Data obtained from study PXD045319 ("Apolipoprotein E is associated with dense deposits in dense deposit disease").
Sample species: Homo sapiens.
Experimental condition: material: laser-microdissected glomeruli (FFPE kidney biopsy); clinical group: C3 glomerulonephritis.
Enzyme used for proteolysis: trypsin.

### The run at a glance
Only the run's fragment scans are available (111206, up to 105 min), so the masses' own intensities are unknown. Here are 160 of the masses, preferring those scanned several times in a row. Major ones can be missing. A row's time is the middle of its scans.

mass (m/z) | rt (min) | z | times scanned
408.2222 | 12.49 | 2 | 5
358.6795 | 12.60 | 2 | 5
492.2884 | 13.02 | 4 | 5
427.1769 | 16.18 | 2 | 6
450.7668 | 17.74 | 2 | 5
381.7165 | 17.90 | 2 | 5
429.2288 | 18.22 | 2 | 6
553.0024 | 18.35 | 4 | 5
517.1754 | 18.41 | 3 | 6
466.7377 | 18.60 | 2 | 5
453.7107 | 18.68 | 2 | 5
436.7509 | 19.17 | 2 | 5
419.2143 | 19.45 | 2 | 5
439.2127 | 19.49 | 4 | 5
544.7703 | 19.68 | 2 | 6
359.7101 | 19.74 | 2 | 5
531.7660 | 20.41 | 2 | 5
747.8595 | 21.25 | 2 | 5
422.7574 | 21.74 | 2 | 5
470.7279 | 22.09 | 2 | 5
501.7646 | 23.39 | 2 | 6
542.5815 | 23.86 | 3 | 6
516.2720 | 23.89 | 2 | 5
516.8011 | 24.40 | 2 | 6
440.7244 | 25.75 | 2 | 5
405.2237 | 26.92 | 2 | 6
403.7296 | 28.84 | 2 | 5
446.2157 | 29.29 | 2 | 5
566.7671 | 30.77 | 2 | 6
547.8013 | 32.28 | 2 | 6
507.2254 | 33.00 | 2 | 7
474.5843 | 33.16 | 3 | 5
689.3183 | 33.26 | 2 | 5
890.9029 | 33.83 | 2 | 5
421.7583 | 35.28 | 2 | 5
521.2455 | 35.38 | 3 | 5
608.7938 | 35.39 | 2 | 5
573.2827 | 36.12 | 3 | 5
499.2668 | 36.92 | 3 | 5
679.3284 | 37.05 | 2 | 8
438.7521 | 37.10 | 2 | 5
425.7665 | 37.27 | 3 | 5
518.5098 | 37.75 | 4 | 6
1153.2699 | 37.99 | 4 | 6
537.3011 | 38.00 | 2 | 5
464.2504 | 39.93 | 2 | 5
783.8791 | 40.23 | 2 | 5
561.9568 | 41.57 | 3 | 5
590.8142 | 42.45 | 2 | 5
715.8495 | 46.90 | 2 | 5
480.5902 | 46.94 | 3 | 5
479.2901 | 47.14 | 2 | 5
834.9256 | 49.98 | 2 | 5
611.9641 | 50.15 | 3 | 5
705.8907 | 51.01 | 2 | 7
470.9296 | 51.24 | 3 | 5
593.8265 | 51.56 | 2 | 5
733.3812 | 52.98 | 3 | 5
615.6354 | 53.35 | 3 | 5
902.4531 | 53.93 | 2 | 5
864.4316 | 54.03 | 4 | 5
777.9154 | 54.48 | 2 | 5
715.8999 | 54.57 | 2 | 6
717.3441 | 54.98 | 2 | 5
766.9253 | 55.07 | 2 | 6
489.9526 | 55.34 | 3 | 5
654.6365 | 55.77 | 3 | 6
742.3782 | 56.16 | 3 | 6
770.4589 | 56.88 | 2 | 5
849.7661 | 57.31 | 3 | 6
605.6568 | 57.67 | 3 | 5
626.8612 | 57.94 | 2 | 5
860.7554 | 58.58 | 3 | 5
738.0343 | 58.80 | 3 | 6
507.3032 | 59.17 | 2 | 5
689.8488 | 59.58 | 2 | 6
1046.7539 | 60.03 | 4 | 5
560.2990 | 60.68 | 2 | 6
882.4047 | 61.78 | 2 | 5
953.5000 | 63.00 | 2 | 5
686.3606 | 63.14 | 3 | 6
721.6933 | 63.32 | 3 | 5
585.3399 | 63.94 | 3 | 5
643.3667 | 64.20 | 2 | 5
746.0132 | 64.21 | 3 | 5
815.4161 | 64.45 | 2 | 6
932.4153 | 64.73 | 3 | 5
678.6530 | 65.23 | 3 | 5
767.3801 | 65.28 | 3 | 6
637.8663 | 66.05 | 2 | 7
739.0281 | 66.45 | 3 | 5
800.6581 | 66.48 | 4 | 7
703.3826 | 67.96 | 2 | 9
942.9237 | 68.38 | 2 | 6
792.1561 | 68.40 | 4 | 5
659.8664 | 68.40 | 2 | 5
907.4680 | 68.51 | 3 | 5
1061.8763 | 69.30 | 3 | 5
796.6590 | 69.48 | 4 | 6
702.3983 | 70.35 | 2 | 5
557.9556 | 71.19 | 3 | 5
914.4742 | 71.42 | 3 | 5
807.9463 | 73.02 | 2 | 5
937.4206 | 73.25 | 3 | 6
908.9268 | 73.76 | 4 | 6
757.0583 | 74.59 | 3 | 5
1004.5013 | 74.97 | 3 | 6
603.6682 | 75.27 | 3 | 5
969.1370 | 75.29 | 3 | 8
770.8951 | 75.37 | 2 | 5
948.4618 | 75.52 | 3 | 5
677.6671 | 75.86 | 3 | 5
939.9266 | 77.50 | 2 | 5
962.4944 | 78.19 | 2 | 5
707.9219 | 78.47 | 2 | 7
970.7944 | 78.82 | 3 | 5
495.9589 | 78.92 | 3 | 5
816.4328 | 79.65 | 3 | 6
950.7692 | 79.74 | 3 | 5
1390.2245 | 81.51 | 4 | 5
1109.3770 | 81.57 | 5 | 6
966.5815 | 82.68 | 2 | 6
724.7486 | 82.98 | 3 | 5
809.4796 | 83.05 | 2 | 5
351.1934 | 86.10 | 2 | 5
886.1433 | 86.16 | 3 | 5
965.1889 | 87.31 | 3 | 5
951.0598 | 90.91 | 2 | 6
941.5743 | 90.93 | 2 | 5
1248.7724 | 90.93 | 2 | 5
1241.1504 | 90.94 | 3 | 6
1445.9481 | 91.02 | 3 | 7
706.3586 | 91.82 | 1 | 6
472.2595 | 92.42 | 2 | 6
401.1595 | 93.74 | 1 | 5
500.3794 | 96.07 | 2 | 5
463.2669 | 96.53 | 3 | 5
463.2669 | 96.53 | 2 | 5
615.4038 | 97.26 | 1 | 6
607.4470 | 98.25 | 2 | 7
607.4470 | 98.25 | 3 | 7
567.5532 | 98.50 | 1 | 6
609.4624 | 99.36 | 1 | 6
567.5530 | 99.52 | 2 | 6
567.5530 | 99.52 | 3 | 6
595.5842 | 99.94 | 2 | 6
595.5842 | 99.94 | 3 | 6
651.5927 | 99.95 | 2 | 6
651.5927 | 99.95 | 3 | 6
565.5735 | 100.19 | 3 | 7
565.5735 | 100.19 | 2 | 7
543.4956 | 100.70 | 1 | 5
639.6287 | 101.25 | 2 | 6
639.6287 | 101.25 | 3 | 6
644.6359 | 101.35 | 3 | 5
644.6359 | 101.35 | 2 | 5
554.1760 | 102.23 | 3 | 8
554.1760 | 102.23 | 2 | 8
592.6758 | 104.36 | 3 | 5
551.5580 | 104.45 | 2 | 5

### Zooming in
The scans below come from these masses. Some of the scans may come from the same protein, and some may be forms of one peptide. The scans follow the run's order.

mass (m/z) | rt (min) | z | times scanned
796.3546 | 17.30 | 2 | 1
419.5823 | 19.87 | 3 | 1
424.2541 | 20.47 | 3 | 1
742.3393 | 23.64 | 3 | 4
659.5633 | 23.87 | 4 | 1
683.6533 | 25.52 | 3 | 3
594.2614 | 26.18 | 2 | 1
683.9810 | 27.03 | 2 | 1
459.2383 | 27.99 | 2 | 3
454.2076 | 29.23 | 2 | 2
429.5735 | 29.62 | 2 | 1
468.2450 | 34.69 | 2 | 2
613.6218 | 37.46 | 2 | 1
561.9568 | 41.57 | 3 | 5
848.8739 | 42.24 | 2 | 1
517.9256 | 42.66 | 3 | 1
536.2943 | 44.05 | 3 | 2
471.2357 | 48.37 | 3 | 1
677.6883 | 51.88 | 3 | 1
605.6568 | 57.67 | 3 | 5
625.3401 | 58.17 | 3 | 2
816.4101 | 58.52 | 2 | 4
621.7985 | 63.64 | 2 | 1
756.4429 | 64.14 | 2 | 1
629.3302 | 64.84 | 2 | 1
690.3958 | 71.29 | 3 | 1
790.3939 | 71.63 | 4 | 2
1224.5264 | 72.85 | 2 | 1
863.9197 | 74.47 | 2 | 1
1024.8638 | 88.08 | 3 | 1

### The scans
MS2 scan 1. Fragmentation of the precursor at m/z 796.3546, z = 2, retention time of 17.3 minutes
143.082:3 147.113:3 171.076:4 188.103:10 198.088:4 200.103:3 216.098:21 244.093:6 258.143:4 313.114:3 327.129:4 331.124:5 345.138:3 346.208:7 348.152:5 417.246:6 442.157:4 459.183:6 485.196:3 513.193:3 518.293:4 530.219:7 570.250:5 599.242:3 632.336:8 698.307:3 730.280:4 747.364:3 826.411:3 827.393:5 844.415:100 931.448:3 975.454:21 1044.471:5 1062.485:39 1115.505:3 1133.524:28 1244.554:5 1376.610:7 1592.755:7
Proposed peptides:
1. NTDQASMPDNTAAQK (prob. 99%)
Fragment matches:
143.082 3 int(AA)
147.113 3 y1
171.076 4 unknown
188.103 10 a2
198.088 4 b2-H2O
200.103 3 int(QA)
216.098 21 b2
244.093 6 int(DQ)
258.143 4 y2-NH3
313.114 3 b3-H2O
327.129 4 int(PDN)
331.124 5 b3
345.138 3 int(TDQ)
346.208 7 y3
348.152 5 unknown
417.246 6 y4
442.157 4 b4-NH3
459.183 6 b4
485.196 3 unknown
513.193 3 b5-NH3
518.293 4 y5
530.219 7 b5
570.250 5 int(PDNTAA)
599.242 3 b6-H2O
632.336 8 y6
698.307 3 unknown
730.280 4 b7-H2O
747.364 3 y7
826.411 3 y8-H2O
827.393 5 y8-NH3
844.415 100 y8
931.448 3 unknown
975.454 21 y9
1044.471 5 y10-H2O
1062.485 39 y10
1115.505 3 y11-H2O
1133.524 28 y11
1244.554 5 y12-NH3
1376.610 7 y13
1592.755 7 unknown

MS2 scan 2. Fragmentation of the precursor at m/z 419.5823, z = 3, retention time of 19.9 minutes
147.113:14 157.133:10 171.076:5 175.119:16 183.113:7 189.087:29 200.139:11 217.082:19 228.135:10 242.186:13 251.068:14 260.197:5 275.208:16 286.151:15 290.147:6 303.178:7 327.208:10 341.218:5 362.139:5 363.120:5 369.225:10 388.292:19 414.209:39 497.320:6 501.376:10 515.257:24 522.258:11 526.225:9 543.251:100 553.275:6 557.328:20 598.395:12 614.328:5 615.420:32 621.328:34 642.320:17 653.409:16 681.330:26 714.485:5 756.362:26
Proposed peptides:
1. REQEVNILKK (prob. 99%)
Fragment matches:
147.113 14 y1
157.133 10 unknown
171.076 5 unknown
175.119 16 unknown
183.113 7 unknown
189.087 29 unknown
200.139 11 int(NI-CO)
217.082 19 unknown
228.135 10 int(NI)
242.186 13 int(LK)
251.068 14 unknown
260.197 5 unknown
275.208 16 y2
286.151 15 b2
290.147 6 unknown
303.178 7 unknown
327.208 10 unknown
341.218 5 unknown
362.139 5 unknown
363.120 5 unknown
369.225 10 unknown
388.292 19 y3
414.209 39 b3
497.320 6 unknown
501.376 10 y4
515.257 24 a4
522.258 11 unknown
526.225 9 b4-NH3
543.251 100 b4
553.275 6 unknown
557.328 20 unknown
598.395 12 y5-NH3
614.328 5 a5
615.420 32 y5
621.328 34 unknown
642.320 17 b5
653.409 16 unknown
681.330 26 unknown
714.485 5 y6
756.362 26 b6
Likely also present: AIGVKPPR, charge 2, m/z 419.27; its peaks: y1 175.119, b4 341.218, y3 369.225, y4 497.320, y6 653.409

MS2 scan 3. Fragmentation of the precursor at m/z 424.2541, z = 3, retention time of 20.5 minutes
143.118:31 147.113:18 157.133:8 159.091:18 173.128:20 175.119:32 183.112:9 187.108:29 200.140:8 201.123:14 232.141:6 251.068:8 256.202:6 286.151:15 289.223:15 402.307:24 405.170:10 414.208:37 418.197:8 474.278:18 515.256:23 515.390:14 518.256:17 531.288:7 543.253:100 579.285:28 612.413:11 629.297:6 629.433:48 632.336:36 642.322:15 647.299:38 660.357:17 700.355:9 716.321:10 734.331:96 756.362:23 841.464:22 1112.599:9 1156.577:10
Against scan 2, the neutral mass is about 14.02 Da heavier. The peaks in common include that scan's b2, b3, b4, b5, b6 and y1. Shifted by that mass: scan 2's y2 to 289.223, y3 to 402.307, y4 to 515.390, y5 to 629.433.
Proposed peptides:
1. REQEVNILK[Methyl]K (prob. 85%)
2. REQEVNILKK[Methyl] (prob. 5%)
Fragment matches, taking the likeliest candidate:
143.118 31 unknown
147.113 18 y1
157.133 8 unknown
159.091 18 unknown
173.128 20 unknown
175.119 32 unknown
183.112 9 unknown
187.108 29 unknown
200.140 8 unknown
201.123 14 unknown
232.141 6 unknown
251.068 8 unknown
256.202 6 unknown
286.151 15 b2
289.223 15 y2
402.307 24 y3
405.170 10 unknown
414.208 37 b3
418.197 8 unknown
474.278 18 unknown
515.256 23 a4
515.390 14 y4
518.256 17 unknown
531.288 7 unknown
543.253 100 b4
579.285 28 unknown
612.413 11 y5-NH3
629.297 6 unknown
629.433 48 y5
632.336 36 unknown
642.322 15 b5
647.299 38 unknown
660.357 17 unknown
700.355 9 unknown
716.321 10 unknown
734.331 96 unknown
756.362 23 b6
841.464 22 unknown
1112.599 9 unknown
1156.577 10 unknown

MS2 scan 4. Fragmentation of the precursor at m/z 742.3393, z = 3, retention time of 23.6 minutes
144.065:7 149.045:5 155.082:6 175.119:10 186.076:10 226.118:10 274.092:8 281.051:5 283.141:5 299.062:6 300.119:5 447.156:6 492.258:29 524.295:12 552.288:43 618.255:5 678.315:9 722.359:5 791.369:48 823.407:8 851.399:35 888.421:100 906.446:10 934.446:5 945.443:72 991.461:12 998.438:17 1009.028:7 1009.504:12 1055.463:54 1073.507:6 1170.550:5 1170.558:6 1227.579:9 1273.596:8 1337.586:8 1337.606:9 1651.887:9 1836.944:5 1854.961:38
Proposed peptides:
1. RGPP[Oxidation]GAP[Oxidation]GEM[Oxidation]GPQGPP[Oxidation]GEP[Oxidation]GFR (prob. 70%)
Fragment matches:
144.065 7 unknown
149.045 5 unknown
155.082 6 int(GP)
175.119 10 y1
186.076 10 unknown
226.118 10 int(PQ)
274.092 8 unknown
281.051 5 unknown
283.141 5 int(GPQ)
299.062 6 unknown
300.119 5 int(P[Oxidation]GE)
447.156 6 int(P[Oxidation]GEM[Oxidation])
492.258 29 y4
524.295 12 a6
552.288 43 b6
618.255 5 unknown
678.315 9 y6
722.359 5 b8
791.369 48 y7
823.407 8 a9
851.399 35 b9
888.421 100 y8
906.446 10 unknown
934.446 5 unknown
945.443 72 y9
991.461 12 b11-CH4SO
998.438 17 b10
1009.028 7 unknown
1009.504 12 unknown
1055.463 54 b11
1073.507 6 y10
1170.550 5 y11
1170.558 6 unknown
1227.579 9 y12
1273.596 8 b14-CH4SO
1337.586 8 b14
1337.606 9 unknown
1651.887 9 unknown
1836.944 5 unknown
1854.961 38 unknown

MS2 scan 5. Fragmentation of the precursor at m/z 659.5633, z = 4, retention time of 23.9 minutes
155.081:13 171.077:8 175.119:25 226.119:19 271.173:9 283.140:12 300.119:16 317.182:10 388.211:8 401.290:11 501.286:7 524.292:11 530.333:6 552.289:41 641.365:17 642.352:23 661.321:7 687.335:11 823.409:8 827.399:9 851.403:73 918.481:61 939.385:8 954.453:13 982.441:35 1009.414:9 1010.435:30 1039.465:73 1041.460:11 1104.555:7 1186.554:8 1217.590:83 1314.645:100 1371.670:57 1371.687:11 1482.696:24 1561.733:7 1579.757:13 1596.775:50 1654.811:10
Proposed peptides:
1. RGPP[Oxidation]GAP[Oxidation]GEMGPQGPP[Oxidation]GEP[Oxidation]GFRGAP[Oxidation]GK (prob. 35%)
Fragment matches:
155.081 13 int(GP)
171.077 8 int(P[Oxidation]G)
175.119 25 unknown
226.119 19 int(PQ)
271.173 9 unknown
283.140 12 int(GPQ)
300.119 16 int(P[Oxidation]GE)
317.182 10 y3
388.211 8 unknown
401.290 11 unknown
501.286 7 unknown
524.292 11 a6
530.333 6 unknown
552.289 41 b6
641.365 17 unknown
642.352 23 unknown
661.321 7 unknown
687.335 11 unknown
823.409 8 a9
827.399 9 y17++
851.403 73 b9
918.481 61 y9
939.385 8 unknown
954.453 13 a10
982.441 35 b10
1009.414 9 unknown
1010.435 30 unknown
1039.465 73 b11
1041.460 11 unknown
1104.555 7 y11
1186.554 8 unknown
1217.590 83 y12
1314.645 100 y13
1371.670 57 y14
1371.687 11 unknown
1482.696 24 y15-NH3
1561.733 7 unknown
1579.757 13 y16-NH3
1596.775 50 y16
1654.811 10 unknown

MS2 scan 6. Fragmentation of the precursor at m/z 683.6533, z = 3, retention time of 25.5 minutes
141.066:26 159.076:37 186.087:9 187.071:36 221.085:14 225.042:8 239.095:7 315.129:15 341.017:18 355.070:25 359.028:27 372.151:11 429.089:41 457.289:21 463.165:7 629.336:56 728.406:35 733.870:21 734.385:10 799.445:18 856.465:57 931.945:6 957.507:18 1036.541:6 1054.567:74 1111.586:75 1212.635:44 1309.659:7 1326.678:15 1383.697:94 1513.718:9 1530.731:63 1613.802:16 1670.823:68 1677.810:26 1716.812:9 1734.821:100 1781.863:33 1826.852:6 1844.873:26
Proposed peptides:
1. GEQGFM[Oxidation]GNTGPTGAVGDRGPK (prob. 99%)
Fragment matches:
141.066 26 unknown
159.076 37 a2
186.087 9 int(QG)
187.071 36 b2
221.085 14 unknown
225.042 8 unknown
239.095 7 unknown
315.129 15 b3
341.017 18 unknown
355.070 25 unknown
359.028 27 unknown
372.151 11 b4
429.089 41 unknown
457.289 21 y4
463.165 7 unknown
629.336 56 y6
728.406 35 y7
733.870 21 unknown
734.385 10 unknown
799.445 18 y8
856.465 57 y9
931.945 6 y19++
957.507 18 y10
1036.541 6 unknown
1054.567 74 y11
1111.586 75 y12
1212.635 44 y13
1309.659 7 y14-NH3
1326.678 15 y14
1383.697 94 y15
1513.718 9 y16-NH3
1530.731 63 y16
1613.802 16 y17-CH4SO
1670.823 68 y18-CH4SO
1677.810 26 y17
1716.812 9 y18-H2O
1734.821 100 y18
1781.863 33 unknown
1826.852 6 unknown
1844.873 26 y19-H2O

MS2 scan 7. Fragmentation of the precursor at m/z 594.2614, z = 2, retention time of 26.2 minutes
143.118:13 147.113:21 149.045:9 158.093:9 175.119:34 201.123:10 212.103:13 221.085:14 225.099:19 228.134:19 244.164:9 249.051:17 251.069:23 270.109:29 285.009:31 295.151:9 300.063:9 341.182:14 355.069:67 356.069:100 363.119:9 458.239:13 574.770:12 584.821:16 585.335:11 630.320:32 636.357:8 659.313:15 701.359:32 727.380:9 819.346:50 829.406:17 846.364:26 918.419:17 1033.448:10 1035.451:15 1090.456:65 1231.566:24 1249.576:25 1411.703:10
Proposed peptides:
1. PGDVC[Carbamidomethyl]YYASR (prob. 99%)
Fragment matches:
143.118 13 unknown
147.113 21 unknown
149.045 9 unknown
158.093 9 y1-NH3
175.119 34 y1
201.123 10 unknown
212.103 13 unknown
221.085 14 unknown
225.099 19 unknown
228.134 19 unknown
244.164 9 unknown
249.051 17 unknown
251.069 23 unknown
270.109 29 b3
285.009 31 unknown
295.151 9 unknown
300.063 9 unknown
341.182 14 unknown
355.069 67 unknown
356.069 100 unknown
363.119 9 unknown
458.239 13 unknown
574.770 12 unknown
584.821 16 unknown
585.335 11 unknown
630.320 32 unknown
636.357 8 unknown
659.313 15 y5
701.359 32 unknown
727.380 9 unknown
819.346 50 y6
829.406 17 unknown
846.364 26 unknown
918.419 17 y7
1033.448 10 y8
1035.451 15 unknown
1090.456 65 y9
1231.566 24 unknown
1249.576 25 unknown
1411.703 10 unknown

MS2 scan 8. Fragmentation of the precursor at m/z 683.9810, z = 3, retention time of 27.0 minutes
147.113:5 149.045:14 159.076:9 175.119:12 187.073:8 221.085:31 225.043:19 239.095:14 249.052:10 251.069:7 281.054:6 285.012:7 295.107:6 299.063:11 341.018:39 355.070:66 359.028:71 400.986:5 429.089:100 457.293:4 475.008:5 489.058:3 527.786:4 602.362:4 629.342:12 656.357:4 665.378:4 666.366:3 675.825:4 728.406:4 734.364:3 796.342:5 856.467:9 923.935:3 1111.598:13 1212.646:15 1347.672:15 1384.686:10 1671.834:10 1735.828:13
Compared with scan 6, the neutral mass is about 0.98 Da heavier. Shared peaks include that scan's b2, y4, y6, y7, y9, y12 and y13. Moved by the same mass: that scan's y15 to 1384.686, y18 to 1735.828.
Proposed peptides:
1. GEQGFM[Oxidation]GN[Deamidated]TGPTGAVGDRGPK (prob. 95%)
Fragment matches:
147.113 5 y1
149.045 14 unknown
159.076 9 a2
175.119 12 unknown
187.073 8 b2
221.085 31 unknown
225.043 19 unknown
239.095 14 unknown
249.052 10 unknown
251.069 7 unknown
281.054 6 unknown
285.012 7 unknown
295.107 6 unknown
299.063 11 unknown
341.018 39 unknown
355.070 66 unknown
359.028 71 unknown
400.986 5 unknown
429.089 100 unknown
457.293 4 y4
475.008 5 unknown
489.058 3 unknown
527.786 4 y11++
602.362 4 unknown
629.342 12 y6
656.357 4 unknown
665.378 4 unknown
666.366 3 unknown
675.825 4 unknown
728.406 4 y7
734.364 3 unknown
796.342 5 unknown
856.467 9 y9
923.935 3 y19-NH3++
1111.598 13 y12
1212.646 15 y13
1347.672 15 unknown
1384.686 10 y15
1671.834 10 unknown
1735.828 13 y18

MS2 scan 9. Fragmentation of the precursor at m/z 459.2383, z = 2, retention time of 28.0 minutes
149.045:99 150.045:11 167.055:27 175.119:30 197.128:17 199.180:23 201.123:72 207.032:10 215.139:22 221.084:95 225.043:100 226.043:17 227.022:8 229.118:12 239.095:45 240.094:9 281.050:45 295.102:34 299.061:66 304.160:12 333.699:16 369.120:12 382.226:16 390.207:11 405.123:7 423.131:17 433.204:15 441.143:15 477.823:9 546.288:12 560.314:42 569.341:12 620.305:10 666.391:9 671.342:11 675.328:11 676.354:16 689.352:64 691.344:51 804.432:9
Proposed peptides:
1. DLEGLSQR (prob. 80%)
2. DLEKQER (prob. 15%)
Fragment matches, taking the likeliest candidate:
149.045 99 unknown
150.045 11 unknown
167.055 27 unknown
175.119 30 y1
197.128 17 unknown
199.180 23 unknown
201.123 72 a2
207.032 10 unknown
215.139 22 unknown
221.084 95 unknown
225.043 100 unknown
226.043 17 unknown
227.022 8 unknown
229.118 12 b2
239.095 45 unknown
240.094 9 unknown
281.050 45 unknown
295.102 34 unknown
299.061 66 unknown
304.160 12 unknown
333.699 16 unknown
369.120 12 unknown
382.226 16 unknown
390.207 11 y3
405.123 7 unknown
423.131 17 unknown
433.204 15 unknown
441.143 15 unknown
477.823 9 unknown
546.288 12 unknown
560.314 42 y5
569.341 12 unknown
620.305 10 unknown
666.391 9 unknown
671.342 11 y6-H2O
675.328 11 unknown
676.354 16 unknown
689.352 64 y6
691.344 51 unknown
804.432 9 unknown

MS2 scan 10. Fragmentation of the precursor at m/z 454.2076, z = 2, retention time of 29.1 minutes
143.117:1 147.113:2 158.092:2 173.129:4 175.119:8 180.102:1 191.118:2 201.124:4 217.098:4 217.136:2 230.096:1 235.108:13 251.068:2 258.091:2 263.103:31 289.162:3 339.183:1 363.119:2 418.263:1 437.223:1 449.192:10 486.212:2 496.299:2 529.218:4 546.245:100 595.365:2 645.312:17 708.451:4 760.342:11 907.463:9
Proposed peptides:
1. FDVPC[Carbamidomethyl]GGR (prob. 99%)
Fragment matches:
143.117 1 unknown
147.113 2 unknown
158.092 2 y1-NH3
173.129 4 unknown
175.119 8 y1
180.102 1 unknown
191.118 2 unknown
201.124 4 unknown
217.098 4 unknown
217.136 2 unknown
230.096 1 int(PC[Carbamidomethyl]-CO)
235.108 13 a2
251.068 2 unknown
258.091 2 int(PC[Carbamidomethyl])
263.103 31 b2
289.162 3 y3
339.183 1 unknown
363.119 2 unknown
418.263 1 unknown
437.223 1 unknown
449.192 10 y4
486.212 2 unknown
496.299 2 unknown
529.218 4 y5-NH3
546.245 100 y5
595.365 2 unknown
645.312 17 y6
708.451 4 unknown
760.342 11 y7
907.463 9 unknown

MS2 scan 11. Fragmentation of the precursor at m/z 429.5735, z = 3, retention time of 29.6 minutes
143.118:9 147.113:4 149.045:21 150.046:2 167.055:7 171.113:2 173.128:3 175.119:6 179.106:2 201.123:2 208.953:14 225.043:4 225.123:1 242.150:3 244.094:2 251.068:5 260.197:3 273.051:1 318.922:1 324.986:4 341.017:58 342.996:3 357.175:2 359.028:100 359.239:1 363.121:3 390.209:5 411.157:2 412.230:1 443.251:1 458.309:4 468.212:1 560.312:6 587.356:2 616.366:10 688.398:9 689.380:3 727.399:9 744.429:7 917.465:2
Proposed peptides:
1. LQKDLEGLSQR (prob. 90%)
Fragment matches:
143.118 9 unknown
147.113 4 unknown
149.045 21 unknown
150.046 2 unknown
167.055 7 unknown
171.113 2 unknown
173.128 3 unknown
175.119 6 y1
179.106 2 unknown
201.123 2 unknown
208.953 14 unknown
225.043 4 unknown
225.123 1 b2-NH3
242.150 3 b2
244.094 2 unknown
251.068 5 unknown
260.197 3 unknown
273.051 1 unknown
318.922 1 unknown
324.986 4 unknown
341.017 58 unknown
342.996 3 unknown
357.175 2 unknown
359.028 100 unknown
359.239 1 unknown
363.121 3 unknown
390.209 5 y3
411.157 2 unknown
412.230 1 unknown
443.251 1 unknown
458.309 4 unknown
468.212 1 unknown
560.312 6 y5
587.356 2 unknown
616.366 10 unknown
688.398 9 unknown
689.380 3 unknown
727.399 9 b6
744.429 7 unknown
917.465 2 y8

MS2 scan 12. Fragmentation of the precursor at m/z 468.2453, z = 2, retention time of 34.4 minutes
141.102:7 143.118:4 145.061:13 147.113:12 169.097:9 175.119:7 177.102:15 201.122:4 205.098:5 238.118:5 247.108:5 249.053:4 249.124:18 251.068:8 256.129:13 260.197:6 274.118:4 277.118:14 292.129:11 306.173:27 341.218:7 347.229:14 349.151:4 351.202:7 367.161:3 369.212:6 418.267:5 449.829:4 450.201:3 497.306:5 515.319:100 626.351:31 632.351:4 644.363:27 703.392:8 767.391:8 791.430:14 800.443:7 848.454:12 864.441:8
Proposed peptides:
1. SGFEPASLK (prob. 99%)
Fragment matches:
141.102 7 int(PA-CO)
143.118 4 unknown
145.061 13 b2
147.113 12 y1
169.097 9 int(PA)
175.119 7 unknown
177.102 15 int(GF-CO)
201.122 4 y4-NH3++
205.098 5 int(GF)
238.118 5 int(PAS-H2O)
247.108 5 unknown
249.053 4 unknown
249.124 18 int(FE-CO)
251.068 8 unknown
256.129 13 int(PAS)
260.197 6 y2
274.118 4 b3-H2O
277.118 14 int(FE)
292.129 11 b3
306.173 27 unknown
341.218 7 unknown
347.229 14 y3
349.151 4 unknown
351.202 7 unknown
367.161 3 unknown
369.212 6 int(PASL)
418.267 5 y4
449.829 4 unknown
450.201 3 unknown
497.306 5 y5-H2O
515.319 100 y5
626.351 31 y6-H2O
632.351 4 unknown
644.363 27 y6
703.392 8 unknown
767.391 8 unknown
791.430 14 y7
800.443 7 unknown
848.454 12 y8
864.441 8 unknown

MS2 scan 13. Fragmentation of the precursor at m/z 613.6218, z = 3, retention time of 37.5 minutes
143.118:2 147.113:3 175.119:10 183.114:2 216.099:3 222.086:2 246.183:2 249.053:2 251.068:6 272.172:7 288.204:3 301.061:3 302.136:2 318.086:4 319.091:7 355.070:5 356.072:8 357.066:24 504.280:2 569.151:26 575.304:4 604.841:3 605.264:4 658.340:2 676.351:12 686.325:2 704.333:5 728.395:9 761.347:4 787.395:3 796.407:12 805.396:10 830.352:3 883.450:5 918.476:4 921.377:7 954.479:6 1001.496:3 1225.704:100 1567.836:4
Proposed peptides:
1. K[Methyl]MEDSVGC[Carbamidomethyl]LETAEEVK (prob. 85%)
Fragment matches:
143.118 2 unknown
147.113 3 y1
175.119 10 unknown
183.114 2 unknown
216.099 3 unknown
222.086 2 unknown
246.183 2 y2
249.053 2 unknown
251.068 6 unknown
272.172 7 unknown
288.204 3 unknown
301.061 3 unknown
302.136 2 unknown
318.086 4 unknown
319.091 7 unknown
355.070 5 unknown
356.072 8 unknown
357.066 24 unknown
504.280 2 unknown
569.151 26 unknown
575.304 4 y5
604.841 3 unknown
605.264 4 b5
658.340 2 y6-H2O
676.351 12 y6
686.325 2 b6-H2O
704.333 5 b6
728.395 9 unknown
761.347 4 b7
787.395 3 y7-H2O
796.407 12 unknown
805.396 10 y7
830.352 3 unknown
883.450 5 unknown
918.476 4 y8
921.377 7 b8
954.479 6 unknown
1001.496 3 unknown
1225.704 100 unknown
1567.836 4 unknown

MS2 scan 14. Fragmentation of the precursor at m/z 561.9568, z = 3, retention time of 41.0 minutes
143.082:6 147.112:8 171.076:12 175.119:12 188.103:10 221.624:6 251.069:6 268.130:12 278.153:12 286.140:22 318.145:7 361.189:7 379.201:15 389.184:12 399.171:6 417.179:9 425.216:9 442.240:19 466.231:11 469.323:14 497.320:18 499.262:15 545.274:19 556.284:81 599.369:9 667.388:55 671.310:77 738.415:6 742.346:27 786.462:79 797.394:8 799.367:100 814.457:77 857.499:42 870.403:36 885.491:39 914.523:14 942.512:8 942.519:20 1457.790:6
Proposed peptides:
1. GLRGIP[Oxidation]GFAGADGGP[Oxidation]GPR (prob. 70%)
Fragment matches:
143.082 6 int(P[Oxidation]G-CO)
147.112 8 unknown
171.076 12 int(P[Oxidation]G)
175.119 12 y1
188.103 10 unknown
221.624 6 y4++
251.069 6 unknown
268.130 12 int(P[Oxidation]GP)
278.153 12 unknown
286.140 22 unknown
318.145 7 int(P[Oxidation]GF)
361.189 7 unknown
379.201 15 unknown
389.184 12 int(P[Oxidation]GFA)
399.171 6 unknown
417.179 9 unknown
425.216 9 y4-NH3
442.240 19 y4
466.231 11 unknown
469.323 14 a5
497.320 18 b5
499.262 15 y5
545.274 19 unknown
556.284 81 y6
599.369 9 unknown
667.388 55 b7
671.310 77 y7
738.415 6 unknown
742.346 27 y8
786.462 79 a8
797.394 8 unknown
799.367 100 y9
814.457 77 b8
857.499 42 a9
870.403 36 y10
885.491 39 b9
914.523 14 a10
942.512 8 unknown
942.519 20 b10
1457.790 6 unknown

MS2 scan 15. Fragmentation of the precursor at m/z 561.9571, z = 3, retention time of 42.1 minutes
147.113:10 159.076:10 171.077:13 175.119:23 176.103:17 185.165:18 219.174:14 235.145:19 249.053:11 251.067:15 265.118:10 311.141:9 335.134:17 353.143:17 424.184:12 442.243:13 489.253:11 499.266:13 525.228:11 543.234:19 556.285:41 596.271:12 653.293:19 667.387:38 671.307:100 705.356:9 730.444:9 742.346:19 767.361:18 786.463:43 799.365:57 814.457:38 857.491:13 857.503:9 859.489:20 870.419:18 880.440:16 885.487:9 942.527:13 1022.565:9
Proposed peptides:
1. GLRGIP[Oxidation]GFAGADGGP[Oxidation]GPR (prob. 65%)
Fragment matches:
147.113 10 unknown
159.076 10 unknown
171.077 13 int(P[Oxidation]G)
175.119 23 y1
176.103 17 unknown
185.165 18 unknown
219.174 14 unknown
235.145 19 unknown
249.053 11 unknown
251.067 15 unknown
265.118 10 unknown
311.141 9 unknown
335.134 17 unknown
353.143 17 unknown
424.184 12 unknown
442.243 13 y4
489.253 11 unknown
499.266 13 y5
525.228 11 unknown
543.234 19 unknown
556.285 41 y6
596.271 12 unknown
653.293 19 y7-H2O
667.387 38 b7
671.307 100 y7
705.356 9 unknown
730.444 9 unknown
742.346 19 y8
767.361 18 unknown
786.463 43 a8
799.365 57 y9
814.457 38 b8
857.491 13 unknown
857.503 9 a9
859.489 20 unknown
870.419 18 y10
880.440 16 unknown
885.487 9 b9
942.527 13 b10
1022.565 9 unknown

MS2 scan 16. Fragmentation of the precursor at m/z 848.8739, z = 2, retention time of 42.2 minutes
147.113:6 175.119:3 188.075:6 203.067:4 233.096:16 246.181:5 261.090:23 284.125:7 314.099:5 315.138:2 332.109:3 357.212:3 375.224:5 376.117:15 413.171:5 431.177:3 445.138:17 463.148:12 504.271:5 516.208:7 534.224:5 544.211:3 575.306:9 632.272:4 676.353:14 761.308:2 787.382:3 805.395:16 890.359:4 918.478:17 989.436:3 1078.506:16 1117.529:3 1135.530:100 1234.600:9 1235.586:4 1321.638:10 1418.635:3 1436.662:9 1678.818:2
Compared with scan 13, this peptide measures about 142.11 Da lighter. Shared peaks include that scan's y1, y2, y5, y6, y7 and y8. Moved by the same mass: that scan's b5 to 463.148 (b4 here).
Proposed peptides:
1. MEDSVGC[Carbamidomethyl]LETAEEVK (prob. 99%)
Fragment matches:
147.113 6 y1
175.119 3 unknown
188.075 6 unknown
203.067 4 int(DS)
233.096 16 a2
246.181 5 y2
261.090 23 b2
284.125 7 unknown
314.099 5 int(EDS-H2O)
315.138 2 unknown
332.109 3 int(EDS)
357.212 3 y3-H2O
375.224 5 y3
376.117 15 b3
413.171 5 unknown
431.177 3 int(EDSV)
445.138 17 b4-H2O
463.148 12 b4
504.271 5 y4
516.208 7 unknown
534.224 5 unknown
544.211 3 b5-H2O
575.306 9 y5
632.272 4 unknown
676.353 14 y6
761.308 2 unknown
787.382 3 y7-H2O
805.395 16 y7
890.359 4 unknown
918.478 17 y8
989.436 3 unknown
1078.506 16 y9
1117.529 3 y10-H2O
1135.530 100 y10
1234.600 9 y11
1235.586 4 unknown
1321.638 10 y12
1418.635 3 y13-H2O
1436.662 9 y13
1678.818 2 unknown

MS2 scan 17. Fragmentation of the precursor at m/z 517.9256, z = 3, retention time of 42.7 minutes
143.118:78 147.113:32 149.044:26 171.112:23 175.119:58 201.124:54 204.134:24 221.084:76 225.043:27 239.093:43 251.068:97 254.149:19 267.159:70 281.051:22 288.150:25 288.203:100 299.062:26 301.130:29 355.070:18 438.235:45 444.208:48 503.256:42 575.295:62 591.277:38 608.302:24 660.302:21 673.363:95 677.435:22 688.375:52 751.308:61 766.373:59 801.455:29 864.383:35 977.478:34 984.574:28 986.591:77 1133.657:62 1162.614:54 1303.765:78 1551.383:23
Proposed peptides: unassigned

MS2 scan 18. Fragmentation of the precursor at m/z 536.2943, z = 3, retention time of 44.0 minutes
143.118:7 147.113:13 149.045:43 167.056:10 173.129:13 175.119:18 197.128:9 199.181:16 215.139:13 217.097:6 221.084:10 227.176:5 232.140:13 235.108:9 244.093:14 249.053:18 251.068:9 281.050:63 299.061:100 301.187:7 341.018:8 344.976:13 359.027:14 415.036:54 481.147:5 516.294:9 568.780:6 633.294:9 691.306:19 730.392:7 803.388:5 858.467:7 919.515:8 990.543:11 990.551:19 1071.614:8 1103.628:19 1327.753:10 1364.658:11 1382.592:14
Proposed peptides:
1. FDQLLAEEK[Methyl]TISAK (prob. 25%)
2. FDQLLAEEKTISAK[Methyl] (prob. 5%)
Fragment matches, taking the likeliest candidate:
143.118 7 unknown
147.113 13 y1
149.045 43 unknown
167.056 10 unknown
173.129 13 unknown
175.119 18 unknown
197.128 9 unknown
199.181 16 unknown
215.139 13 unknown
217.097 6 unknown
221.084 10 unknown
227.176 5 unknown
232.140 13 unknown
235.108 9 a2
244.093 14 unknown
249.053 18 unknown
251.068 9 unknown
281.050 63 unknown
299.061 100 unknown
301.187 7 unknown
341.018 8 unknown
344.976 13 unknown
359.027 14 unknown
415.036 54 unknown
481.147 5 unknown
516.294 9 unknown
568.780 6 unknown
633.294 9 unknown
691.306 19 unknown
730.392 7 unknown
803.388 5 unknown
858.467 7 unknown
919.515 8 y8
990.543 11 y9
990.551 19 unknown
1071.614 8 unknown
1103.628 19 y10
1327.753 10 y12-NH3
1364.658 11 unknown
1382.592 14 unknown

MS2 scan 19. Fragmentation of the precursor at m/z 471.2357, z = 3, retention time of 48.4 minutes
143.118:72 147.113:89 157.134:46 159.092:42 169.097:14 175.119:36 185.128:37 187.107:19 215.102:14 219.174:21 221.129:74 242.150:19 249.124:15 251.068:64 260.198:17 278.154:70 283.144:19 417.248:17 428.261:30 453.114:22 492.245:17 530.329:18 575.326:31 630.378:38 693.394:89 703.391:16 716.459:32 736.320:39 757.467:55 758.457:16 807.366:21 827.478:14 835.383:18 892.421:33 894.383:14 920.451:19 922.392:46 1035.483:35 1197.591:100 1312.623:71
Proposed peptides:
1. VDYK[Methyl]ADEWLMK (prob. 85%)
Fragment matches:
143.118 72 unknown
147.113 89 y1
157.134 46 unknown
159.092 42 immonium W
169.097 14 unknown
175.119 36 unknown
185.128 37 unknown
187.107 19 a2
215.102 14 b2
219.174 21 unknown
221.129 74 unknown
242.150 19 unknown
249.124 15 unknown
251.068 64 unknown
260.198 17 unknown
278.154 70 y2
283.144 19 unknown
417.248 17 unknown
428.261 30 unknown
453.114 22 unknown
492.245 17 int(DYK[Methyl]A)
530.329 18 unknown
575.326 31 unknown
630.378 38 unknown
693.394 89 unknown
703.391 16 unknown
716.459 32 unknown
736.320 39 unknown
757.467 55 unknown
758.457 16 unknown
807.366 21 unknown
827.478 14 unknown
835.383 18 b7
892.421 33 y7
894.383 14 unknown
920.451 19 unknown
922.392 46 unknown
1035.483 35 unknown
1197.591 100 y9
1312.623 71 y10

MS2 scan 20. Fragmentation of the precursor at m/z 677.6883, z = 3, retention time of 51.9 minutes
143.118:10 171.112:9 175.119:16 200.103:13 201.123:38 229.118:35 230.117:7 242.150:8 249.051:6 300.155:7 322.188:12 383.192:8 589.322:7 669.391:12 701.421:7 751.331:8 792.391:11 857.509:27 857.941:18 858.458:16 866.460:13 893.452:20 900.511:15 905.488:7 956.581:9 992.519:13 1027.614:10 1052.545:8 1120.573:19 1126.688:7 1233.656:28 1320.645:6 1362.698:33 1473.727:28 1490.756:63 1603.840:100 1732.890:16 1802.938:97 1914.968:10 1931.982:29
Proposed peptides:
1. VEAQLQELQVK[Methyl]FNEGER (prob. 90%)
Fragment matches:
143.118 10 unknown
171.112 9 unknown
175.119 16 y1
200.103 13 int(AQ)
201.123 38 a2
229.118 35 b2
230.117 7 unknown
242.150 8 int(QL)
249.051 6 unknown
300.155 7 b3
322.188 12 unknown
383.192 8 unknown
589.322 7 unknown
669.391 12 unknown
701.421 7 unknown
751.331 8 y6
792.391 11 unknown
857.509 27 unknown
857.941 18 y14-NH3++
858.458 16 unknown
866.460 13 y14++
893.452 20 y7
900.511 15 unknown
905.488 7 unknown
956.581 9 unknown
992.519 13 y8
1027.614 10 unknown
1052.545 8 unknown
1120.573 19 y9
1126.688 7 unknown
1233.656 28 y10
1320.645 6 unknown
1362.698 33 y11
1473.727 28 y12-NH3
1490.756 63 y12
1603.840 100 y13
1732.890 16 unknown
1802.938 97 y15
1914.968 10 y16-NH3
1931.982 29 y16

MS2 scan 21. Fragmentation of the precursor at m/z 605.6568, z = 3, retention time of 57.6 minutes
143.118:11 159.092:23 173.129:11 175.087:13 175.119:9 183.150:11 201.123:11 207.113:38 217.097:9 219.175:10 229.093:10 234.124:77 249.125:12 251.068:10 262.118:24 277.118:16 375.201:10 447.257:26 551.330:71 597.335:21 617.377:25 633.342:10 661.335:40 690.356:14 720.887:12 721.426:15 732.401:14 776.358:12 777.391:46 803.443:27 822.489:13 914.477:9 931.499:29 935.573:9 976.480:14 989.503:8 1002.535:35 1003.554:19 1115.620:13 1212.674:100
Proposed peptides:
1. NFINNPLAQADWAAKK[Methyl] (prob. 45%)
2. NFINNPLAQADWAAK[Methyl]K (prob. 40%)
Fragment matches, taking the likeliest candidate:
143.118 11 y1-H2O
159.092 23 immonium W
173.129 11 unknown
175.087 13 unknown
175.119 9 unknown
183.150 11 unknown
201.123 11 unknown
207.113 38 unknown
217.097 9 unknown
219.175 10 unknown
229.093 10 int(NN)
234.124 77 a2
249.125 12 unknown
251.068 10 unknown
262.118 24 b2
277.118 16 unknown
375.201 10 b3
447.257 26 unknown
551.330 71 unknown
597.335 21 unknown
617.377 25 y5
633.342 10 unknown
661.335 40 unknown
690.356 14 unknown
720.887 12 y13++
721.426 15 unknown
732.401 14 y6
776.358 12 unknown
777.391 46 unknown
803.443 27 y7
822.489 13 unknown
914.477 9 y8-NH3
931.499 29 y8
935.573 9 unknown
976.480 14 unknown
989.503 8 unknown
1002.535 35 y9
1003.554 19 unknown
1115.620 13 y10
1212.674 100 y11

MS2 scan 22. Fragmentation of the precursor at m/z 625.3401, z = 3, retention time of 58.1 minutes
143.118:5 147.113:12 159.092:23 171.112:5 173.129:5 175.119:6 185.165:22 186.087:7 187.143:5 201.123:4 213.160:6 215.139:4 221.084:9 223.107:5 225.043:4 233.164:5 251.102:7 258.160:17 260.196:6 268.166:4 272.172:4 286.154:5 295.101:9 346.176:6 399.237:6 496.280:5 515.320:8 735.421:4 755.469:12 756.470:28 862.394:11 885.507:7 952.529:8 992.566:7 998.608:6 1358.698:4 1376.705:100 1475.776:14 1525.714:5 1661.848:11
Proposed peptides: not identified

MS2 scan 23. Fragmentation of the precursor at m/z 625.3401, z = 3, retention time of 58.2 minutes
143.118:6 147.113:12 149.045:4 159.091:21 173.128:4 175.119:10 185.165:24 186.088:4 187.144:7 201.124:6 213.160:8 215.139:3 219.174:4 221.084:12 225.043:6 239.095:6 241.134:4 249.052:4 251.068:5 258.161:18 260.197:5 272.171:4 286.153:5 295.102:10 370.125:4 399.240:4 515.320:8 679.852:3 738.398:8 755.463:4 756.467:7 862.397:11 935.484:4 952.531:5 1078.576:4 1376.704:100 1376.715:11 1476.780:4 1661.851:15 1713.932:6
Proposed peptides: unassigned

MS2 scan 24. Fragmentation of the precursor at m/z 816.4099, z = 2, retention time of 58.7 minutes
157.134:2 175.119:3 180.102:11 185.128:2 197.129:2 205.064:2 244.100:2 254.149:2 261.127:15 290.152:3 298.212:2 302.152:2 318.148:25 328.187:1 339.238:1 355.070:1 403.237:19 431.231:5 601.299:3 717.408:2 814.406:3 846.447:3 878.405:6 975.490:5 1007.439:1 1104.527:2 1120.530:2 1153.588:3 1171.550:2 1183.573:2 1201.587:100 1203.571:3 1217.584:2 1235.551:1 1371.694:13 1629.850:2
Proposed peptides:
1. IM[Oxidation]GIPEEEQMGLLR (prob. 99%)
Fragment matches:
157.134 2 unknown
175.119 3 y1
180.102 11 unknown
185.128 2 unknown
197.129 2 b2-CH4SO
205.064 2 int(M[Oxidation]G)
244.100 2 unknown
254.149 2 b3-CH4SO
261.127 15 b2
290.152 3 a3
298.212 2 unknown
302.152 2 int(MGL)
318.148 25 b3
328.187 1 unknown
339.238 1 unknown
355.070 1 unknown
403.237 19 a4
431.231 5 b4
601.299 3 y10++
717.408 2 y6
814.406 3 unknown
846.447 3 y7
878.405 6 unknown
975.490 5 y8
1007.439 1 unknown
1104.527 2 y9
1120.530 2 unknown
1153.588 3 unknown
1171.550 2 unknown
1183.573 2 y10-H2O
1201.587 100 y10
1203.571 3 unknown
1217.584 2 unknown
1235.551 1 unknown
1371.694 13 y12
1629.850 2 unknown

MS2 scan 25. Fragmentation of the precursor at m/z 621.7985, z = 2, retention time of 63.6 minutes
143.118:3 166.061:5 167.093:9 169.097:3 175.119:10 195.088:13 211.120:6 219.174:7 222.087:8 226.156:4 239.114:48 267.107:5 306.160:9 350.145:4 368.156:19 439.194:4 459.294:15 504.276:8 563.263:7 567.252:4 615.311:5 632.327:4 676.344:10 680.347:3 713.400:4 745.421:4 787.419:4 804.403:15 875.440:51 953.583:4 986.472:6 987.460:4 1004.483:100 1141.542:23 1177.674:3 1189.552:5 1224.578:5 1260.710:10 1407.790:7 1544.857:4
Proposed peptides:
1. THEAQIQEMR (prob. 99%)
Fragment matches:
143.118 3 unknown
166.061 5 unknown
167.093 9 unknown
169.097 3 unknown
175.119 10 y1
195.088 13 unknown
211.120 6 a2
219.174 7 unknown
222.087 8 unknown
226.156 4 unknown
239.114 48 b2
267.107 5 int(HE)
306.160 9 y2
350.145 4 b3-H2O
368.156 19 b3
439.194 4 b4
459.294 15 unknown
504.276 8 unknown
563.263 7 y4
567.252 4 b5
615.311 5 unknown
632.327 4 unknown
676.344 10 y5
680.347 3 unknown
713.400 4 unknown
745.421 4 unknown
787.419 4 unknown
804.403 15 y6
875.440 51 y7
953.583 4 unknown
986.472 6 y8-H2O
987.460 4 y8-NH3
1004.483 100 y8
1141.542 23 y9
1177.674 3 unknown
1189.552 5 unknown
1224.578 5 unknown
1260.710 10 unknown
1407.790 7 unknown
1544.857 4 unknown
Likely also present: IGYPKPALLHSTFFPALQGAQTK, charge 4, m/z 622.10; its peaks: y5 504.276, y7 745.421, b9 953.583, b11 1177.674

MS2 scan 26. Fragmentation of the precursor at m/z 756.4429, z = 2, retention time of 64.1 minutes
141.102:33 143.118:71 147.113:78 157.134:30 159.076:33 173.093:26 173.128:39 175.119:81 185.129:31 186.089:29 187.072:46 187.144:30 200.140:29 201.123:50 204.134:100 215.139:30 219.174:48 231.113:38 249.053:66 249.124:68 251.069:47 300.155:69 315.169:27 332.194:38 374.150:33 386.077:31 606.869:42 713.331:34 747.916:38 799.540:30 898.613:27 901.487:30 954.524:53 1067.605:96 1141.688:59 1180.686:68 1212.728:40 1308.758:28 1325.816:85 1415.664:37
Proposed peptides:
1. GELANEVK[Methyl]VLLQGK (prob. 90%)
Fragment matches:
141.102 33 unknown
143.118 71 unknown
147.113 78 y1
157.134 30 int(LA-CO)
159.076 33 a2
173.093 26 unknown
173.128 39 unknown
175.119 81 unknown
185.129 31 int(LA)
186.089 29 int(AN)
187.072 46 b2
187.144 30 unknown
200.140 29 unknown
201.123 50 unknown
204.134 100 y2
215.139 30 unknown
219.174 48 unknown
231.113 38 unknown
249.053 66 unknown
249.124 68 unknown
251.069 47 unknown
300.155 69 b3
315.169 27 y3-NH3
332.194 38 y3
374.150 33 unknown
386.077 31 unknown
606.869 42 y11++
713.331 34 unknown
747.916 38 unknown
799.540 30 y7
898.613 27 y8
901.487 30 unknown
954.524 53 b9
1067.605 96 b10
1141.688 59 y10
1180.686 68 b11
1212.728 40 y11
1308.758 28 b12
1325.816 85 y12
1415.664 37 unknown

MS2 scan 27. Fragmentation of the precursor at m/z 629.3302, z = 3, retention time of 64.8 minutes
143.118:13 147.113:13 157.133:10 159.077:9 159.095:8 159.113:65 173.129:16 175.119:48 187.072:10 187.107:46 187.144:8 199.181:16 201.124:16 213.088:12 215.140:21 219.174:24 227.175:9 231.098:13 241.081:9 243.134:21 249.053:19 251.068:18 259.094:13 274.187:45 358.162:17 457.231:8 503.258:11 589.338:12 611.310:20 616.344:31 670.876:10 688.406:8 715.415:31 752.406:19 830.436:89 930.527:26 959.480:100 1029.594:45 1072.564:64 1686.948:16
Proposed peptides:
1. EEVGEEAIVELVENGK[Methyl]K (prob. 30%)
Fragment matches:
143.118 13 unknown
147.113 13 y1
157.133 10 unknown
159.077 9 unknown
159.095 8 unknown
159.113 65 unknown
173.129 16 unknown
175.119 48 unknown
187.072 10 unknown
187.107 46 unknown
187.144 8 unknown
199.181 16 unknown
201.124 16 unknown
213.088 12 unknown
215.140 21 unknown
219.174 24 unknown
227.175 9 unknown
231.098 13 a2
241.081 9 b2-H2O
243.134 21 unknown
249.053 19 unknown
251.068 18 unknown
259.094 13 b2
274.187 45 unknown
358.162 17 b3
457.231 8 unknown
503.258 11 unknown
589.338 12 y5
611.310 20 unknown
616.344 31 unknown
670.876 10 unknown
688.406 8 y6
715.415 31 unknown
752.406 19 unknown
830.436 89 unknown
930.527 26 y8
959.480 100 unknown
1029.594 45 y9
1072.564 64 unknown
1686.948 16 unknown

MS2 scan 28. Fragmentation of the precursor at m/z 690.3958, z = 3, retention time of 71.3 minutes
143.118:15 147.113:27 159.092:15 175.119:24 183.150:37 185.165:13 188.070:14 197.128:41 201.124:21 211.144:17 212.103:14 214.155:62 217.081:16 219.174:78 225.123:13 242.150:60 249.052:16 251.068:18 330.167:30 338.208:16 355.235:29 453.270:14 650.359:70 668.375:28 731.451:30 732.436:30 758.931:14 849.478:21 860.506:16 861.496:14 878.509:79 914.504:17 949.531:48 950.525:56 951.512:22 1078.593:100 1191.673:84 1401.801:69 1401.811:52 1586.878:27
Proposed peptides:
1. QLLQANPILEAFGNAK[Methyl]TVK (prob. 75%)
2. QLLQANPILEAFGNAKTVK[Methyl] (prob. 5%)
Fragment matches, taking the likeliest candidate:
143.118 15 unknown
147.113 27 y1
159.092 15 unknown
175.119 24 unknown
183.150 37 int(PI-CO)
185.165 13 unknown
188.070 14 unknown
197.128 41 unknown
201.124 21 int(TV)
211.144 17 int(PI)
212.103 14 int(NP)
214.155 62 a2
217.081 16 unknown
219.174 78 unknown
225.123 13 b2-NH3
242.150 60 b2
249.052 16 unknown
251.068 18 unknown
330.167 30 unknown
338.208 16 b3-NH3
355.235 29 b3
453.270 14 int(PILE)
650.359 70 b6-H2O
668.375 28 b6
731.451 30 unknown
732.436 30 unknown
758.931 14 unknown
849.478 21 unknown
860.506 16 b8-H2O
861.496 14 unknown
878.509 79 b8
914.504 17 unknown
949.531 48 unknown
950.525 56 unknown
951.512 22 unknown
1078.593 100 y10
1191.673 84 b11
1401.801 69 unknown
1401.811 52 y13
1586.878 27 y15

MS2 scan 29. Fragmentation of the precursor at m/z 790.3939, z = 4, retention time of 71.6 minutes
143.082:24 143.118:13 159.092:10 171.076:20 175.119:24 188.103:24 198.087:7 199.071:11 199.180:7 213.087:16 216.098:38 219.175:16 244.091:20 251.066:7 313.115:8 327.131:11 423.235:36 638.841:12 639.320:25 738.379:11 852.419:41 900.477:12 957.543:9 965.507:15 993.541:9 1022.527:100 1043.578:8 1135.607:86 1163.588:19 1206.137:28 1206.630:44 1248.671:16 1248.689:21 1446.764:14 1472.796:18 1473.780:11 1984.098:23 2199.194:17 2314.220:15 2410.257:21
Relative to scan 1, the neutral mass is about 1566.85 Da heavier. Recurring here: scan 1's b2. Moved by the same mass: scan 1's y4 to 1984.098 (y18 here), y6 to 2199.194 (y20 here), y7 to 2314.220 (y21 here).
Proposed peptides:
1. NTDQASMPDNTAAQK[Methyl]VSHLLGINVTDFTR (prob. 75%)
2. NTDQASMPD[Methyl]NTAAQKVSHLLGINVTDFTR (prob. 5%)
Fragment matches, taking the likeliest candidate:
143.082 24 int(AA)
143.118 13 unknown
159.092 10 unknown
171.076 20 unknown
175.119 24 y1
188.103 24 a2
198.087 7 b2-H2O
199.071 11 b2-NH3
199.180 7 unknown
213.087 16 int(PD)
216.098 38 b2
219.175 16 unknown
244.091 20 int(DQ)
251.066 7 unknown
313.115 8 b3-H2O
327.131 11 int(PDN)
423.235 36 y3
638.841 12 unknown
639.320 25 unknown
738.379 11 y6
852.419 41 y7
900.477 12 unknown
957.543 9 unknown
965.507 15 y8
993.541 9 unknown
1022.527 100 y9
1043.578 8 unknown
1135.607 86 y10
1163.588 19 unknown
1206.137 28 y22++
1206.630 44 y22++ M+1
1248.671 16 unknown
1248.689 21 y11
1446.764 14 unknown
1472.796 18 y13
1473.780 11 unknown
1984.098 23 y18
2199.194 17 y20
2314.220 15 y21
2410.257 21 unknown

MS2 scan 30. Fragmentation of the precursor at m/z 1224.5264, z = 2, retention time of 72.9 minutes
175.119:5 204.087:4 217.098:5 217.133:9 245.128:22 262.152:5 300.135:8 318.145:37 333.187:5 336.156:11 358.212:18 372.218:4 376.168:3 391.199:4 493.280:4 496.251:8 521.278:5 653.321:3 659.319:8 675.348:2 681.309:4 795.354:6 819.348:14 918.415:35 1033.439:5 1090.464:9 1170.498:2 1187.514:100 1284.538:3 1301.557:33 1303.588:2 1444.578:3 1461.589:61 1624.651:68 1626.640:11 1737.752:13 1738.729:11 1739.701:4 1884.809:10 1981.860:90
Relative to scan 7, the neutral mass is about 1260.53 Da heavier. Recurring here: scan 7's y1, y5, y6, y7, y8 and y9.
Proposed peptides:
1. FSTMPFLYC[Carbamidomethyl]NPGDVC[Carbamidomethyl]YYASR (prob. 99%)
Fragment matches:
175.119 5 y1
204.087 4 unknown
217.098 5 b2-H2O
217.133 9 unknown
245.128 22 y2-NH3
262.152 5 y2
300.135 8 unknown
318.145 37 b3-H2O
333.187 5 y3
336.156 11 b3
358.212 18 int(PFL)
372.218 4 unknown
376.168 3 int(MPF)
391.199 4 unknown
493.280 4 unknown
496.251 8 y4
521.278 5 int(PFLY)
653.321 3 unknown
659.319 8 y5
675.348 2 unknown
681.309 4 int(PFLYC[Carbamidomethyl])
795.354 6 int(PFLYC[Carbamidomethyl]N)
819.348 14 y6
918.415 35 y7
1033.439 5 y8
1090.464 9 y9
1170.498 2 y10-NH3
1187.514 100 y10
1284.538 3 y11-NH3
1301.557 33 y11
1303.588 2 unknown
1444.578 3 y12-NH3
1461.589 61 y12
1624.651 68 y13
1626.640 11 unknown
1737.752 13 y14
1738.729 11 unknown
1739.701 4 unknown
1884.809 10 y15
1981.860 90 y16

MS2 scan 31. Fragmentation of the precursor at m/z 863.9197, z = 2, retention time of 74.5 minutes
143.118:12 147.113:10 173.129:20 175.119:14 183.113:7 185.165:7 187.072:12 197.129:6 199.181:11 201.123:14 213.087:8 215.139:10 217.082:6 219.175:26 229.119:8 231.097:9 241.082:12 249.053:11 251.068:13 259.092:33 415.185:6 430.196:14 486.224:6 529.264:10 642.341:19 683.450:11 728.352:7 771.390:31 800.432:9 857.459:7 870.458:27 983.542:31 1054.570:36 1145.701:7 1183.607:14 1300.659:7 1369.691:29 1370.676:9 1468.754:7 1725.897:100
Proposed peptides:
1. EEVGEEAIVELVEN[Ammonia-loss]GK (prob. 70%)
Fragment matches:
143.118 12 unknown
147.113 10 y1
173.129 20 unknown
175.119 14 unknown
183.113 7 unknown
185.165 7 unknown
187.072 12 int(GE)
197.129 6 unknown
199.181 11 unknown
201.123 14 int(EV-CO)
213.087 8 unknown
215.139 10 unknown
217.082 6 unknown
219.175 26 unknown
229.119 8 int(EV)
231.097 9 a2
241.082 12 b2-H2O
249.053 11 unknown
251.068 13 unknown
259.092 33 b2
415.185 6 b4
430.196 14 y4
486.224 6 unknown
529.264 10 y5
642.341 19 y6
683.450 11 unknown
728.352 7 unknown
771.390 31 y7
800.432 9 unknown
857.459 7 unknown
870.458 27 y8
983.542 31 y9
1054.570 36 y10
1145.701 7 unknown
1183.607 14 y11
1300.659 7 unknown
1369.691 29 y13
1370.676 9 unknown
1468.754 7 y14
1725.897 100 unknown

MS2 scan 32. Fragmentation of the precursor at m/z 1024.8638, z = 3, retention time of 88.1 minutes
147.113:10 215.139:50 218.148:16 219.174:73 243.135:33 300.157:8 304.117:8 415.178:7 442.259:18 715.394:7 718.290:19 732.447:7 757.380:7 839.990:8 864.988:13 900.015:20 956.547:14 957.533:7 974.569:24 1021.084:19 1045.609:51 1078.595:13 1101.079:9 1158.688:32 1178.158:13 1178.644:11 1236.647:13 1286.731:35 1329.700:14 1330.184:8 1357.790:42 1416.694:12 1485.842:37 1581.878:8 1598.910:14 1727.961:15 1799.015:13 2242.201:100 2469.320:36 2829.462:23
Proposed peptides:
1. LEGDSTDLSDQIAELQAQIAELK[Methyl]MQLAK (prob. 85%)
Fragment matches:
147.113 10 y1
215.139 50 a2
218.148 16 y2
219.174 73 unknown
243.135 33 b2
300.157 8 b3
304.117 8 unknown
415.178 7 b4
442.259 18 y4-NH3
715.394 7 unknown
718.290 19 b7
732.447 7 y6
757.380 7 unknown
839.990 8 unknown
864.988 13 unknown
900.015 20 y16++
956.547 14 y17++
957.533 7 y8-NH3
974.569 24 y8
1021.084 19 unknown
1045.609 51 y9
1078.595 13 unknown
1101.079 9 unknown
1158.688 32 y10
1178.158 13 y21++
1178.644 11 unknown
1236.647 13 unknown
1286.731 35 y11
1329.700 14 y24++
1330.184 8 unknown
1357.790 42 y12
1416.694 12 unknown
1485.842 37 y13
1581.878 8 y14-NH3
1598.910 14 y14
1727.961 15 y15
1799.015 13 y16
2242.201 100 y20
2469.320 36 unknown
2829.462 23 unknown

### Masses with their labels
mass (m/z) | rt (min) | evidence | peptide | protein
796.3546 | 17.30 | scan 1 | NTDQASMPDNTAAQK | MYH9 (or a close relative)
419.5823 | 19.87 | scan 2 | REQEVNILKK | MYH9
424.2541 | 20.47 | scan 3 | REQEVNILK[Methyl]K (site uncertain) | MYH9
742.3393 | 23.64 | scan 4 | RGPP[Oxidation]GAP[Oxidation]GEM[Oxidation]GPQGPP[Oxidation]GEP[Oxidation]GFR (uncertain) | COL4A2, if the peptide is right
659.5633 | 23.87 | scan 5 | RGPP[Oxidation]GAP[Oxidation]GEMGPQGPP[Oxidation]GEP[Oxidation]GFRGAP[Oxidation]GK (only a guess) | COL4A2, if the peptide is right
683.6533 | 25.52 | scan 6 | GEQGFM[Oxidation]GNTGPTGAVGDRGPK | COL4A2
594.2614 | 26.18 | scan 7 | PGDVC[Carbamidomethyl]YYASR | COL4A2
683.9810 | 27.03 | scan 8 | GEQGFM[Oxidation]GN[Deamidated]TGPTGAVGDRGPK | COL4A2
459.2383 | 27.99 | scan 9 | DLEGLSQR (uncertain) | MYH9, if the peptide is right
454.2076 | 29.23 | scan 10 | FDVPC[Carbamidomethyl]GGR | COL4A2
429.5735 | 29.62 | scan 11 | LQKDLEGLSQR | MYH9
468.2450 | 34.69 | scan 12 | SGFEPASLK | MYH9
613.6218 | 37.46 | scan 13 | K[Methyl]MEDSVGC[Carbamidomethyl]LETAEEVK | MYH9
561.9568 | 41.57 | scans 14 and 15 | GLRGIP[Oxidation]GFAGADGGP[Oxidation]GPR (uncertain) | COL4A2, if the peptide is right
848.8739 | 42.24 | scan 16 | MEDSVGC[Carbamidomethyl]LETAEEVK | MYH9
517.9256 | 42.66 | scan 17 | no label | -
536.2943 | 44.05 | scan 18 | FDQLLAEEK[Methyl]TISAK (only a guess) | MYH9, if the peptide is right
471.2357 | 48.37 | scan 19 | VDYK[Methyl]ADEWLMK | MYH9 (or a close relative)
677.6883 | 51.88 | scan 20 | VEAQLQELQVK[Methyl]FNEGER | MYH9
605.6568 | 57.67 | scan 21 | NFINNPLAQADWAAKK[Methyl] (site uncertain) | MYH9
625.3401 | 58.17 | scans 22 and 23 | no label | -
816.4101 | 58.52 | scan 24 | IM[Oxidation]GIPEEEQMGLLR | MYH9
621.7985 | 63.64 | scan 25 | THEAQIQEMR | MYH9
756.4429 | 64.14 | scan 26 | GELANEVK[Methyl]VLLQGK | MYH9
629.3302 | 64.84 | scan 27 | EEVGEEAIVELVENGK[Methyl]K (only a guess) | MYH9, if the peptide is right
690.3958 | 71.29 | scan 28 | QLLQANPILEAFGNAK[Methyl]TVK (uncertain) | MYH9 (or a close relative), if the peptide is right
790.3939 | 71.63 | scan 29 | NTDQASMPDNTAAQK[Methyl]VSHLLGINVTDFTR (uncertain) | MYH9, if the peptide is right
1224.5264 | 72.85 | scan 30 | FSTMPFLYC[Carbamidomethyl]NPGDVC[Carbamidomethyl]YYASR | COL4A2
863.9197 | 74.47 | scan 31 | EEVGEEAIVELVEN[Ammonia-loss]GK (uncertain) | MYH9, if the peptide is right
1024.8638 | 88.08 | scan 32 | LEGDSTDLSDQIAELQAQIAELK[Methyl]MQLAK | MYH9

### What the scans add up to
- Scans 1, 2, 3, 11, 12, 13, 16, 19, 20, 21, 24, 25, 26 and 32: 13 peptides of Myosin-9 (MYH9, P35579). These scans cover residues 15-30, 39-47, 328-341, 359-373, 577-587, 1053-1080, 1165-1174, 1182-1191, 1227-1240, 1250-1266, 1372-1387 and 1390-1400 of its 1960 residues. 2 of the peptides could also come from a close relative. Scans 9, 18, 27, 28, 29 and 31 may belong here too.
- Scans 6, 7, 8, 10 and 30: 4 peptides of Collagen alpha-2(IV) chain (COL4A2, P08572). These scans cover residues 38-45, 1350-1370 and 1541-1560 of its 1712 residues. Scans 4, 5, 14 and 15 may belong here too.